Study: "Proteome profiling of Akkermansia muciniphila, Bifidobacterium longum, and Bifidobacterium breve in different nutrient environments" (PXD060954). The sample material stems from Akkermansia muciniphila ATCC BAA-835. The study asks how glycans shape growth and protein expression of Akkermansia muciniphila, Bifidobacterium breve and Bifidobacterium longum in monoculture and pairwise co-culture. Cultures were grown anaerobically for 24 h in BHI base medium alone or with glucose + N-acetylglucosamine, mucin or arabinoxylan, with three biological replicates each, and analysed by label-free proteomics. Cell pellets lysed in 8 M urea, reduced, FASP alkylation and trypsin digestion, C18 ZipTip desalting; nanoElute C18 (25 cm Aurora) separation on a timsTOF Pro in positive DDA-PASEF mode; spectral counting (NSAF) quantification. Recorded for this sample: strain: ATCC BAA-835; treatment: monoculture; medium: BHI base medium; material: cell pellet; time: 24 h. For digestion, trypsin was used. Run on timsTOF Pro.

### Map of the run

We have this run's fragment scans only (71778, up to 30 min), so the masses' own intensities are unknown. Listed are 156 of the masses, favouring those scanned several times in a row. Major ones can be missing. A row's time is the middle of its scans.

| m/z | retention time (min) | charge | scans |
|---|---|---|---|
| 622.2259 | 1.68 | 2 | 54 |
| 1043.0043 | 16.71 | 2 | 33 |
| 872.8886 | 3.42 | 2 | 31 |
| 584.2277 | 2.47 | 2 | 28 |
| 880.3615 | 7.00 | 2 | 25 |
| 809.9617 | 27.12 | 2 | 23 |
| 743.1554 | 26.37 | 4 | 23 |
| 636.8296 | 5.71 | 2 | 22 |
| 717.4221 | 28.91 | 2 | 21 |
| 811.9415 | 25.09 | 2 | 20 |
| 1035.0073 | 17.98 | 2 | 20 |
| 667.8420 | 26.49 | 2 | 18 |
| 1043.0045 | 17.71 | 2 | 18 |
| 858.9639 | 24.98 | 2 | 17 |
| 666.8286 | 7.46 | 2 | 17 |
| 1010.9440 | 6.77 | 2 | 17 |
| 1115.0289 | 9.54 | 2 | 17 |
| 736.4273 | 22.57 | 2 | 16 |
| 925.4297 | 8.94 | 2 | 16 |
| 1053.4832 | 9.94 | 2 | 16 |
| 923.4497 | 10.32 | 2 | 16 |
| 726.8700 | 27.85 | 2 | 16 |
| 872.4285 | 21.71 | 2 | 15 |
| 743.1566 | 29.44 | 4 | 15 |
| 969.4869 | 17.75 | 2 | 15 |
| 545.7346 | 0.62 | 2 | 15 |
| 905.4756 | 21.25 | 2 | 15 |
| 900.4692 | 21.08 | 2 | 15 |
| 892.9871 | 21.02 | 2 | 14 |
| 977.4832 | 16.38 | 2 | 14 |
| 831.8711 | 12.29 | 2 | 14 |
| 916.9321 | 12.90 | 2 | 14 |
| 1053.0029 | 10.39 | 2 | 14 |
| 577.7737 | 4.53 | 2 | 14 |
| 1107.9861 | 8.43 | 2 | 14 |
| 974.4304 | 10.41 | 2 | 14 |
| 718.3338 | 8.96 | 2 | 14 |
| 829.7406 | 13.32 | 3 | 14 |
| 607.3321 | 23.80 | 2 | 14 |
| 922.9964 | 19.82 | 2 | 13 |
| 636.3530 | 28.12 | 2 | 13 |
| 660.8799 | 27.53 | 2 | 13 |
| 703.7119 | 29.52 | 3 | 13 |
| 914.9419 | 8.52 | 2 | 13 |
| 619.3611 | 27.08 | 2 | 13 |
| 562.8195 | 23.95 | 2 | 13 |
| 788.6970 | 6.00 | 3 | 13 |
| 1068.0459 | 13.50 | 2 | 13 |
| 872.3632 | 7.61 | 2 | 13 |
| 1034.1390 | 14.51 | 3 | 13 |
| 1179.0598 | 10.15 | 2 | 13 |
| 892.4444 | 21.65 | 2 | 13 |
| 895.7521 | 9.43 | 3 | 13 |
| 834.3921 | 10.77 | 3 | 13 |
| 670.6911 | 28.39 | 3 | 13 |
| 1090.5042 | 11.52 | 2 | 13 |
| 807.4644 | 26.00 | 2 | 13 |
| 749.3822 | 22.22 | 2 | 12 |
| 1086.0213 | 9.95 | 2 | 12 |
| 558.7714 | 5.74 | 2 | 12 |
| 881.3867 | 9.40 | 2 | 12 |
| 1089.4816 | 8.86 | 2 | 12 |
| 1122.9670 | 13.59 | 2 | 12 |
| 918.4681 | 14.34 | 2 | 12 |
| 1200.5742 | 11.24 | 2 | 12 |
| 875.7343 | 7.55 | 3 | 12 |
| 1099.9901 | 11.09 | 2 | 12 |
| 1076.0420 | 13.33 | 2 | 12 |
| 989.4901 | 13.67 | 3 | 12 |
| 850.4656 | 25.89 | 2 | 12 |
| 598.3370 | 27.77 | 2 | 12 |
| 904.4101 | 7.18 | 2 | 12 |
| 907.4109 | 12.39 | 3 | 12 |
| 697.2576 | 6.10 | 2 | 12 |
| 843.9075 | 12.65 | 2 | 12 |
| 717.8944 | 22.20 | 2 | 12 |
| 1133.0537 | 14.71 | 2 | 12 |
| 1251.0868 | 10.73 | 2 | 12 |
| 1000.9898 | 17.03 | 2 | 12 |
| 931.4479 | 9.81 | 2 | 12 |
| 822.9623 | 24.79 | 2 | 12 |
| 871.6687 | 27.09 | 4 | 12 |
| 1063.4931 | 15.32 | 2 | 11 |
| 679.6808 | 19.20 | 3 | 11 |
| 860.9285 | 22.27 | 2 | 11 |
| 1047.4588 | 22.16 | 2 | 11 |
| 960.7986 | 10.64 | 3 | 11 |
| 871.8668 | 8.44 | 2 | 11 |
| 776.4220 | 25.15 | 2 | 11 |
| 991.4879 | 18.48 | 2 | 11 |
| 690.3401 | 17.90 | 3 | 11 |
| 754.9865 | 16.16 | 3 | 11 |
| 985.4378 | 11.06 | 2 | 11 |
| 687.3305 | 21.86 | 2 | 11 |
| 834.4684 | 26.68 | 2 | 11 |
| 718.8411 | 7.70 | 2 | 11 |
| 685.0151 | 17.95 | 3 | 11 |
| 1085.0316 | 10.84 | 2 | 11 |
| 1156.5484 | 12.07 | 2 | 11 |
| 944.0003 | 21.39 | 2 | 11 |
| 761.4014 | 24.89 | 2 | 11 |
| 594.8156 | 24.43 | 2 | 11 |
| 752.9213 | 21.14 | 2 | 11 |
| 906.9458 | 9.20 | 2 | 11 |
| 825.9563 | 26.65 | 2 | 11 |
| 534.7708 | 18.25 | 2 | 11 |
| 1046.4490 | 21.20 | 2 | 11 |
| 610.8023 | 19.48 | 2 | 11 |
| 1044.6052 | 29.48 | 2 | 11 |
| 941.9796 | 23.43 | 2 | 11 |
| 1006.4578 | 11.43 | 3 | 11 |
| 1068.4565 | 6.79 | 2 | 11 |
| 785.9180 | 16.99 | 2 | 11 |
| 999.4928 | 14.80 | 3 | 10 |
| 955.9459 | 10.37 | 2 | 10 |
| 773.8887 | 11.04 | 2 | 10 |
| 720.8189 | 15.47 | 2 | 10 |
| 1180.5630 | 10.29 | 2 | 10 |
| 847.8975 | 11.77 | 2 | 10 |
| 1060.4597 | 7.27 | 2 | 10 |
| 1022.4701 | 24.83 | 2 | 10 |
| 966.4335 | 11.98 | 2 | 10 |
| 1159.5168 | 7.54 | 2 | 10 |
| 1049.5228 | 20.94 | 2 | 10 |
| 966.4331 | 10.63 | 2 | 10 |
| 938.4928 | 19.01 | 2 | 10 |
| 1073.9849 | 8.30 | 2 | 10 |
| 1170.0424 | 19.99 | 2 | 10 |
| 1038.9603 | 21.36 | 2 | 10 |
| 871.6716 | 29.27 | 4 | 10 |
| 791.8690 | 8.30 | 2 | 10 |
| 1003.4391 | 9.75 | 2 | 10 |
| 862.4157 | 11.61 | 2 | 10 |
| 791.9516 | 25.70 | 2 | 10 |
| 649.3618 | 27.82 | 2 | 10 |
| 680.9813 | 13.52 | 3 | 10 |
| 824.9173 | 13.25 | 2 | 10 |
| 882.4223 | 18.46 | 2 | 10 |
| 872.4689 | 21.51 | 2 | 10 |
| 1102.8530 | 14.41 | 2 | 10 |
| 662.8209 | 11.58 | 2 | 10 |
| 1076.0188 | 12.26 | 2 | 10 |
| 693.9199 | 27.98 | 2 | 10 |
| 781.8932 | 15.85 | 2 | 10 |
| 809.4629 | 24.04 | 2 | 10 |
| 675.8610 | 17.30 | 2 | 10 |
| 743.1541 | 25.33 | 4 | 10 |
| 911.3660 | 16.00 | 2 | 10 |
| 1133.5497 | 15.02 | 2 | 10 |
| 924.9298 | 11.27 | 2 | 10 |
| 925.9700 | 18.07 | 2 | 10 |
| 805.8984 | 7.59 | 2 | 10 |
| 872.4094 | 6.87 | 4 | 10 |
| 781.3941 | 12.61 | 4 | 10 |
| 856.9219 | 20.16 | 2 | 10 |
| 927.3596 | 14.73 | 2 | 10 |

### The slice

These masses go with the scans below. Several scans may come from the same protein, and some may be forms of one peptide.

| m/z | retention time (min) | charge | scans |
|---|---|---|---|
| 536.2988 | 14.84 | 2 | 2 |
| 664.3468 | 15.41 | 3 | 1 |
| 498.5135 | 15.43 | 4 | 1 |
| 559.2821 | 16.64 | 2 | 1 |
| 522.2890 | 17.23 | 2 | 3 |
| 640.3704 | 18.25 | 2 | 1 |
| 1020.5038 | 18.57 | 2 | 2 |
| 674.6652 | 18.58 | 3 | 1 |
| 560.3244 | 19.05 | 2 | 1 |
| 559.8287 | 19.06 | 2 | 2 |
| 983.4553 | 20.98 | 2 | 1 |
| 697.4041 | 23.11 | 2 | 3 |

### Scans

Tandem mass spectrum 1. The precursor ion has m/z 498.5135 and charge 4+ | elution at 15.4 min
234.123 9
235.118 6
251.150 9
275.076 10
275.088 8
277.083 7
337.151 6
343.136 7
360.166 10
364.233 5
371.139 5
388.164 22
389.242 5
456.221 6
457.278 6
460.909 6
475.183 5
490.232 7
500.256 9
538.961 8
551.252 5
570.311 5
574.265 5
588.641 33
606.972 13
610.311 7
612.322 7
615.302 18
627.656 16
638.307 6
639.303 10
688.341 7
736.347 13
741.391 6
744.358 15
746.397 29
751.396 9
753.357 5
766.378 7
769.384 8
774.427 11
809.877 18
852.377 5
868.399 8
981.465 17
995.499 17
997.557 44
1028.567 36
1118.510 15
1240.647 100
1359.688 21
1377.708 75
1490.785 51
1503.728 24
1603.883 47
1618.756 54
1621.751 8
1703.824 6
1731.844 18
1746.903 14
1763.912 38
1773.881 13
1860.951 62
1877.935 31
Putative IDs:
1) INC(+57.02)LIHPDDRPSLAEIK | 0.99
Protein: Transcription antitermination protein NusB (nusB, B2UNF0)
Annotation: y3 = 389.242 | y8 2+ = 457.278 | y9 = 1028.567 | y11 = 1240.647 | y12 = 1377.708 | y13 = 1490.785 | y14 = 1603.883 | y15 = 1763.912 | y15 3+ = 588.641 | y16 = 1877.935 | b3 = 388.164 | b6 = 751.396 | b13 2+ = 766.378 | b15 = 1731.844 | y11-NH3 2+ = 612.322 | y12-H2O = 1359.688 | y15-NH3 = 1746.903 | y16-NH3 = 1860.951 | b3-NH3 = 371.139 | a3 = 360.166 | internal HP = 235.118 | internal IH = 251.150 | internal LIH = 364.233 | internal DRPS = 456.221

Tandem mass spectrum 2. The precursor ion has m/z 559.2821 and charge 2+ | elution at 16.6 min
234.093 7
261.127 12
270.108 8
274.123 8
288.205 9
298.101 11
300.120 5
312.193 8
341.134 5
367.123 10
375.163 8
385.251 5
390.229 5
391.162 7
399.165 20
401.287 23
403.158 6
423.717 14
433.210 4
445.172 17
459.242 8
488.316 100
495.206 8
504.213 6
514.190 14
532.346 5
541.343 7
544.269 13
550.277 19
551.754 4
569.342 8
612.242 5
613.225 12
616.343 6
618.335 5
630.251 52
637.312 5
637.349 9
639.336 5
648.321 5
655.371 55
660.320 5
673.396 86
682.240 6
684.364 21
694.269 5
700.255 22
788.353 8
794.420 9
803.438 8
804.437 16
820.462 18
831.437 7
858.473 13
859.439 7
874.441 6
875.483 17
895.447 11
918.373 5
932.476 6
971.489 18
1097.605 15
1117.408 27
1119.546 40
Putative IDs:
1) (-18.01)-EGEFNASLLR | 0.65
2) another sequence or form | 0.35
Protein: Transcription antitermination protein NusB (nusB, B2UNF0), if the peptide is right
Annotation: y2 = 288.205 | y3 = 401.287 | y4 = 488.316 | y6 = 673.396 | y7 = 820.462 | b3 = 298.101 | b4 = 445.172 | b6 = 630.251 | y5-H2O = 541.343 | y7-NH3 = 803.438 | y8-NH3 = 932.476 | b6-H2O = 612.242 | b6-NH3 = 613.225 | b7-NH3 = 700.255 | a3 = 270.108 | p-H2O 2+ = 550.277 | internal EFN = 391.162

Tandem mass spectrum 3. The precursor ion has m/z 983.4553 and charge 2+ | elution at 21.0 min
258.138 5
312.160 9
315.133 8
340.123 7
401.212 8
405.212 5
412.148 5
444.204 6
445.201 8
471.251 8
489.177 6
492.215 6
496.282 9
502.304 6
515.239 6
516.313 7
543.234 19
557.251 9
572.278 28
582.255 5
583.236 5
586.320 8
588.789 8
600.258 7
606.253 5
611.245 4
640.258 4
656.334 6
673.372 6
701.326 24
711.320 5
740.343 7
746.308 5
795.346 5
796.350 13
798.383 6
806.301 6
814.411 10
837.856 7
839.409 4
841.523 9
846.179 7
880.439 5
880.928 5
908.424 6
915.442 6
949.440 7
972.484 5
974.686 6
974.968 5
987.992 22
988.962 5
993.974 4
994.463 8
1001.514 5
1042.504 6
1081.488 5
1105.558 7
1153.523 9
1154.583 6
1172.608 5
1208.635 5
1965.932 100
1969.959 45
Putative IDs:
1) DGLDAAIDSTLENYSPER | 0.60
2) another sequence or form | 0.40
Protein: Transcription antitermination protein NusB (nusB, B2UNF0), if the peptide is right
Annotation: y3 = 401.212 | b6 = 543.234 | b7 = 656.334

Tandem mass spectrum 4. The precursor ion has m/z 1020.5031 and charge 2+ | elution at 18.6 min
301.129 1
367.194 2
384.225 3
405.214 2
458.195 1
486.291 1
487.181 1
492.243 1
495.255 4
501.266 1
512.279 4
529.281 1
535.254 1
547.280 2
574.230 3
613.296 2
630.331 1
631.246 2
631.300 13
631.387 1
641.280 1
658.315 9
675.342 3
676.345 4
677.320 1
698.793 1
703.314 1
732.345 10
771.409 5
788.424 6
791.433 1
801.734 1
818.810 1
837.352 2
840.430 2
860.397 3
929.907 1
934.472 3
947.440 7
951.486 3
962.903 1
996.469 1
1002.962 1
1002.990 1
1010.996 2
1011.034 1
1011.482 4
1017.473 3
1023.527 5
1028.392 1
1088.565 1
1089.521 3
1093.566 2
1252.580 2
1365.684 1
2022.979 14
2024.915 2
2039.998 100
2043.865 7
Putative IDs:
1) QAALQYLYAASQTPETER | 0.99
Protein: Transcription antitermination protein NusB (nusB, B2UNF0)
Annotation: y3 = 405.214 | y5 = 631.300 | y6 = 732.345 | y7 = 860.397 | y8 = 947.440 | y10 = 1089.521 | y11 = 1252.580 | y12 = 1365.684 | b4 = 384.225 | b5 = 512.279 | b6 = 675.342 | b7 = 788.424 | b8 = 951.486 | b10 = 1093.566 | y5-H2O = 613.296 | b4-NH3 = 367.194 | b5-NH3 = 495.255 | b6-NH3 = 658.315 | b7-NH3 = 771.409 | b8-NH3 = 934.472 | p-H2O 2+ = 1011.482 | p = 2039.998

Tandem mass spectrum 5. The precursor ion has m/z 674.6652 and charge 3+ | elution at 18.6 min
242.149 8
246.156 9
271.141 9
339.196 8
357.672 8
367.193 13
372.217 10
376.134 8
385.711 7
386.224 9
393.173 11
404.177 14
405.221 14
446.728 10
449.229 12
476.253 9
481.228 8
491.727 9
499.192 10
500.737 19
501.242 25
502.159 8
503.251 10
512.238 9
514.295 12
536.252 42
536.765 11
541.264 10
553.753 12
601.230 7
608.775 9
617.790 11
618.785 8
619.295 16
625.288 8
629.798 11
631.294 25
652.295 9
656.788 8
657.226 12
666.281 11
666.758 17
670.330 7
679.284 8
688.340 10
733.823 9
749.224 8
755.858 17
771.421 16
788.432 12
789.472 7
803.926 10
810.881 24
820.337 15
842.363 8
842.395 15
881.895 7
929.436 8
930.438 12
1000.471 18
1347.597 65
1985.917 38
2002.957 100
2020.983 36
Compared with scan 4, this peptide measures about 18.02 Da lighter. Recurring here: scan 4's b7 and y5. Moved by the same mass: scan 4's y7 to 842.395, y8 to 929.436.
Putative IDs:
1) QAALQYLYAASQT(-18.01)PETER | 0.80
2) another sequence or form | 0.20
Protein: Transcription antitermination protein NusB (nusB, B2UNF0), if the peptide is right
Annotation: y5 = 631.294 | y6 2+ = 357.672 | y7 = 842.395 | y8 = 929.436 | y9 = 1000.471 | y9 2+ = 500.737 | y10 2+ = 536.252 | y11 2+ = 617.790 | y13 2+ = 755.858 | b3 = 271.141 | b7 = 788.432 | y9-H2O 2+ = 491.727 | y11-H2O 2+ = 608.775 | y14-H2O 2+ = 810.881 | b4-NH3 = 367.193 | internal YAAS = 393.173

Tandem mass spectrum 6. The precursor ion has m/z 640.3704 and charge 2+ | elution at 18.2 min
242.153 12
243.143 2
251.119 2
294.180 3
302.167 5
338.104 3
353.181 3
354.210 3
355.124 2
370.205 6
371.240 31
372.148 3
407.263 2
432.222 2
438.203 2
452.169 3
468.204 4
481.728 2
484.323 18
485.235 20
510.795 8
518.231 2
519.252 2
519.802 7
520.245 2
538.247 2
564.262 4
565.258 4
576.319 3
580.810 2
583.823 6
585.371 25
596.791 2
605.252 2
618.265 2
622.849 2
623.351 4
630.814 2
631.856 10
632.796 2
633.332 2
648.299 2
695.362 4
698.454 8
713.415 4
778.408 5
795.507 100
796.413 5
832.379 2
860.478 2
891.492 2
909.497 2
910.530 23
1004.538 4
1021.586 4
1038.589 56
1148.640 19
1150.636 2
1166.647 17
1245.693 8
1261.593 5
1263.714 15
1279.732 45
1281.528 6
Putative IDs:
1) LQQDPLTLPVR | 0.99
Protein: Transcription antitermination protein NusB (nusB, B2UNF0)
Annotation: y3 = 371.240 | y4 = 484.323 | y5 = 585.371 | y6 = 698.454 | y7 = 795.507 | y8 = 910.530 | y9 = 1038.589 | y9 2+ = 519.802 | y10 = 1166.647 | y10 2+ = 583.823 | b2 = 242.153 | b3 = 370.205 | b4 = 485.235 | b6 = 695.362 | b7 = 796.413 | b8 = 909.497 | y3-NH3 = 354.210 | y9-H2O 2+ = 510.795 | y10-H2O = 1148.640 | b3-NH3 = 353.181 | b4-NH3 = 468.204 | b5-NH3 = 565.258 | b7-H2O = 778.408 | b8-H2O = 891.492 | p-NH3 2+ = 631.856 | p = 1279.732 | internal QQD = 372.148

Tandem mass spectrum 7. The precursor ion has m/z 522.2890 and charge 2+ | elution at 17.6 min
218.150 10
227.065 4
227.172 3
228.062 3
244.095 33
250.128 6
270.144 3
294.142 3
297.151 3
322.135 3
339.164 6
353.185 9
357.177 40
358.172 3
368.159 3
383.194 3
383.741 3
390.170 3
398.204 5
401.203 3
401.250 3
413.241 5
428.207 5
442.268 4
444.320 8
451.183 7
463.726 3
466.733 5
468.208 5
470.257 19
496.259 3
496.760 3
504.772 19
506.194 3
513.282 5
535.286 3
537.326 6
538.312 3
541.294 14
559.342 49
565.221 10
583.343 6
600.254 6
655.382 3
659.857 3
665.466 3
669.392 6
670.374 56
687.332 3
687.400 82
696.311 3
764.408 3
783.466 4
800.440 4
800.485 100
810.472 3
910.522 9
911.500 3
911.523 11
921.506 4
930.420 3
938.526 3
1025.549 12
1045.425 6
Putative IDs:
1) DQLQDLLAK | 0.99
Protein: Transcription antitermination protein NusB (nusB, B2UNF0)
Annotation: y2 = 218.150 | y4 = 444.320 | y5 = 559.342 | y6 = 687.400 | y7 = 800.485 | b2 = 244.095 | b3 = 357.177 | b5 = 600.254 | y6-H2O = 669.392 | y6-NH3 = 670.374 | y7-NH3 = 783.466 | y8-H2O = 910.522 | y8-NH3 = 911.523 | b2-NH3 = 227.065 | b3-H2O = 339.164 | b4-NH3 = 468.208 | b6-NH3 = 696.311 | p-H2O 2+ = 513.282 | internal DLLA = 413.241 | internal LQDL = 470.257

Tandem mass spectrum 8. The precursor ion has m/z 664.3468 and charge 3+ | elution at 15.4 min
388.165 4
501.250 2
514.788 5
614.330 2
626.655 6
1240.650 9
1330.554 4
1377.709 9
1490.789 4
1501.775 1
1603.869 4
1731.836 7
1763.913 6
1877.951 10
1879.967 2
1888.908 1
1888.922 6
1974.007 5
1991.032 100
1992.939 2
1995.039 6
Same neutral mass as scan 1, at another charge and at about the same time. Shared peaks include that scan's b3, b15, y11, y12, y13, y14, y15 and y16.
Putative IDs:
1) INC(+57.02)LIHPDDRPSLAEIK | 0.99
Protein: Transcription antitermination protein NusB (nusB, B2UNF0)
Annotation: y9 2+ = 514.788 | y11 = 1240.650 | y12 = 1377.709 | y13 = 1490.789 | y14 = 1603.869 | y15 = 1763.913 | y16 = 1877.951 | y16 3+ = 626.655 | b3 = 388.165 | b4 = 501.250 | b5 = 614.330 | b15 = 1731.836 | p = 1991.032

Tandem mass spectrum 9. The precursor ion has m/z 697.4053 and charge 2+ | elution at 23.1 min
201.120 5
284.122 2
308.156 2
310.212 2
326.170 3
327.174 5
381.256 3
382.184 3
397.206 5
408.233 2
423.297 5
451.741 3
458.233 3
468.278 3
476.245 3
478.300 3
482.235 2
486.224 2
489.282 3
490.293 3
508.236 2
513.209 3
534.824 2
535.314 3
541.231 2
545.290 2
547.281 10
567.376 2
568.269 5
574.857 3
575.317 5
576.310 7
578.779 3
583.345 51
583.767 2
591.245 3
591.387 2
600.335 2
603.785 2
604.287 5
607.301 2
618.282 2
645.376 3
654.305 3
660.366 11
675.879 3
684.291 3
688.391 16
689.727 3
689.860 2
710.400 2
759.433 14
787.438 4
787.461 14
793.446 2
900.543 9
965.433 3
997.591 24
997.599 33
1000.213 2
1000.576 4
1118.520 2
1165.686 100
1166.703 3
Putative IDs:
1) DLPAPIVISEAIR | 0.99
Protein: Transcription antitermination protein NusB (nusB, B2UNF0)
Annotation: y5 = 575.317 | y6 = 688.391 | y7 = 787.461 | y8 = 900.543 | y9 = 997.599 | y10 2+ = 534.824 | y11 = 1165.686 | y11 2+ = 583.345 | b3 = 326.170 | b4 = 397.206 | y9-H2O 2+ = 490.293 | b3-H2O = 308.156 | b5-H2O = 476.245 | a2 = 201.120 | internal PIV = 310.212 | internal PIVI = 423.297 | internal PAPIV = 478.300 | internal PAPIVI = 591.387

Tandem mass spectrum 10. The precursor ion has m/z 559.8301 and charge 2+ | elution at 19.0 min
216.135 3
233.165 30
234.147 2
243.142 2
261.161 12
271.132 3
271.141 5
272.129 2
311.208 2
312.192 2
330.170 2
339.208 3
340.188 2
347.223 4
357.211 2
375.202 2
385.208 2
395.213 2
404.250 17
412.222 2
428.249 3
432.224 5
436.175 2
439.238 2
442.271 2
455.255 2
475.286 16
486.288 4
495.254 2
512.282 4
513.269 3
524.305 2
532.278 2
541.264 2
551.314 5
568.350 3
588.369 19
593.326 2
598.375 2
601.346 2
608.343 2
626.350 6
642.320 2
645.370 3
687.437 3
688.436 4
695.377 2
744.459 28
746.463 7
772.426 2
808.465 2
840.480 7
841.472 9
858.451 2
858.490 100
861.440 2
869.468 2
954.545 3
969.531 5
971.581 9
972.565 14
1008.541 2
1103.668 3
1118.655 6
Putative IDs:
1) FINGVLAGISK | 0.99
Protein: Transcription antitermination protein NusB (nusB, B2UNF0)
Annotation: y2 = 234.147 | y3 = 347.223 | y4 = 404.250 | y5 = 475.286 | y6 = 588.369 | y7 = 687.437 | y8 = 744.459 | y9 = 858.490 | y10 = 971.581 | y10 2+ = 486.288 | b2 = 261.161 | b3 = 375.202 | b4 = 432.224 | b8 = 772.426 | b10 = 972.565 | y2-H2O = 216.135 | y9-H2O = 840.480 | y9-NH3 = 841.472 | b10-H2O = 954.545 | a2 = 233.165 | p-NH3 2+ = 551.314 | p = 1118.655 | internal NGV = 271.141

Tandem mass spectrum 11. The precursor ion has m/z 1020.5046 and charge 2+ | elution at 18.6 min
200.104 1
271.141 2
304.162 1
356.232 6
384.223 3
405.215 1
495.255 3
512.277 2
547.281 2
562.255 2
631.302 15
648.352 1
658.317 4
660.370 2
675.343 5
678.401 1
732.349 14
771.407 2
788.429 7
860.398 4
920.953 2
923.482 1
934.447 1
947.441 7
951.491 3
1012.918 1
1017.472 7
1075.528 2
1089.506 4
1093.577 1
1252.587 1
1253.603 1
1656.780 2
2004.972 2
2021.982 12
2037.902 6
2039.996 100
The same precursor as scan 4 and at about the same time. Shared peaks include that scan's b10, y3, y5, y6, y7, y8, y10 and y11.
Putative IDs:
1) QAALQYLYAASQTPETER | 0.99
Protein: Transcription antitermination protein NusB (nusB, B2UNF0)
Annotation: y2 = 304.162 | y3 = 405.215 | y5 = 631.302 | y6 = 732.349 | y7 = 860.398 | y8 = 947.441 | y10 = 1089.506 | y11 = 1252.587 | y14 = 1656.780 | y16 2+ = 920.953 | b2 = 200.104 | b3 = 271.141 | b4 = 384.223 | b5 = 512.277 | b6 = 675.343 | b7 = 788.429 | b8 = 951.491 | b10 = 1093.577 | b5-NH3 = 495.255 | b6-NH3 = 658.317 | b7-NH3 = 771.407 | p = 2039.996

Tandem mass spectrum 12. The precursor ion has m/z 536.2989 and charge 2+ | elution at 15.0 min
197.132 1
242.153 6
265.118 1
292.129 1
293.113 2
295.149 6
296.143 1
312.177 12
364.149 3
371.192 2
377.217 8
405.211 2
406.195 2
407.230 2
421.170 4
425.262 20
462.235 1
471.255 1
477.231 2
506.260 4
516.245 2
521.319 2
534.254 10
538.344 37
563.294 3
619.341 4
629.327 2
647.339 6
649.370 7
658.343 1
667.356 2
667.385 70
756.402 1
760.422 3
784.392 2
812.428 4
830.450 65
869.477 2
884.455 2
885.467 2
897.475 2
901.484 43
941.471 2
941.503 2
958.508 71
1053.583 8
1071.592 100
Putative IDs:
1) LGAYELLHR | 0.99
Protein: Transcription antitermination protein NusB (nusB, B2UNF0)
Annotation: y2 = 312.177 | y3 = 425.262 | y4 = 538.344 | y5 = 667.385 | y6 = 830.450 | y7 = 901.484 | y8 = 958.508 | b4 = 405.211 | b5 = 534.254 | b6 = 647.339 | b7 = 760.422 | b8 = 897.475 | y2-NH3 = 295.149 | y4-NH3 = 521.319 | y5-H2O = 649.370 | y7-NH3 = 884.455 | b5-H2O = 516.245 | b6-H2O = 629.327 | a4 = 377.217 | a5 = 506.260 | a6 = 619.341 | p = 1071.592 | internal YE-CO = 265.118 | internal GAY = 292.129 | internal YE = 293.113 | internal AYE = 364.149 | internal YEL = 406.195 | internal GAYE = 421.170 | internal AYEL = 477.231

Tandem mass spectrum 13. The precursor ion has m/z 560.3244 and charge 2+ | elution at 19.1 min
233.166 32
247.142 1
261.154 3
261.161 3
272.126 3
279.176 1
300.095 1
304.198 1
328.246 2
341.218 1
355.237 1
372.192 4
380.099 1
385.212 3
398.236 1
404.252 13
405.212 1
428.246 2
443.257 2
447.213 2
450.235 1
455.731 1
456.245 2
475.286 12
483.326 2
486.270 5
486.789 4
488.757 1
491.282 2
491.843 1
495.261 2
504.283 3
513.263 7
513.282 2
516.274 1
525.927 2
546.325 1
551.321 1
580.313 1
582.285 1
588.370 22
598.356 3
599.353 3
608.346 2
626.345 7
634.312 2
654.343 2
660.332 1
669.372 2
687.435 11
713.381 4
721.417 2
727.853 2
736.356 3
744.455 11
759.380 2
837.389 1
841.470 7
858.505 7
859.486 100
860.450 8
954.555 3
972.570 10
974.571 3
Against scan 10, the neutral mass is about 0.99 Da heavier. Recurring here: that scan's b2, y4, y5, y6, y7 and y8. Shifted by that mass, divided by the ion's charge: scan 10's y9 to 859.486, y10 to 972.570, y10 2+ to 486.789.
Putative IDs:
1) FIN(+0.98)GVLAGISK | 0.99
Protein: Transcription antitermination protein NusB (nusB, B2UNF0)
Annotation: y4 = 404.252 | y5 = 475.286 | y6 = 588.370 | y7 = 687.435 | y8 = 744.455 | y9 = 859.486 | y10 = 972.570 | y10 2+ = 486.789 | b2 = 261.161 | y9-H2O = 841.470 | y10-H2O = 954.555 | a2 = 233.166 | p-H2O 2+ = 551.321 | internal N(+0.98)GV = 272.126 | internal GVLA = 341.218

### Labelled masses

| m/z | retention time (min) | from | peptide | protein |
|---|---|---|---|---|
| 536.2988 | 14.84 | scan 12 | LGAYELLHR | nusB |
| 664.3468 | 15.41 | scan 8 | INC(+57.02)LIHPDDRPSLAEIK | nusB |
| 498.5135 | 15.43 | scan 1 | INC(+57.02)LIHPDDRPSLAEIK | nusB |
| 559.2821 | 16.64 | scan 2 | (-18.01)-EGEFNASLLR (uncertain) | nusB, if the peptide is right |
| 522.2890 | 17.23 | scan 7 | DQLQDLLAK | nusB |
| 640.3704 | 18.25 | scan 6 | LQQDPLTLPVR | nusB |
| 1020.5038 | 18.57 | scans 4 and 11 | QAALQYLYAASQTPETER | nusB |
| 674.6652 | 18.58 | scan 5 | QAALQYLYAASQT(-18.01)PETER (uncertain) | nusB, if the peptide is right |
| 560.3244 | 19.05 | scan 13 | FIN(+0.98)GVLAGISK | nusB |
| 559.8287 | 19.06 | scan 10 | FINGVLAGISK | nusB |
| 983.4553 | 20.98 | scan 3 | DGLDAAIDSTLENYSPER (uncertain) | nusB, if the peptide is right |
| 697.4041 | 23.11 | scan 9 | DLPAPIVISEAIR | nusB |

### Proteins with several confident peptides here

- Scans 1, 4, 6, 7, 8, 9, 10, 11, 12 and 13: 7 peptides of Transcription antitermination protein NusB (nusB, B2UNF0). These scans cover residues 9-26, 75-94, 172-188, 244-252, 254-266 and 279-289 of its 294 residues. Scans 2, 3 and 5 may belong here too.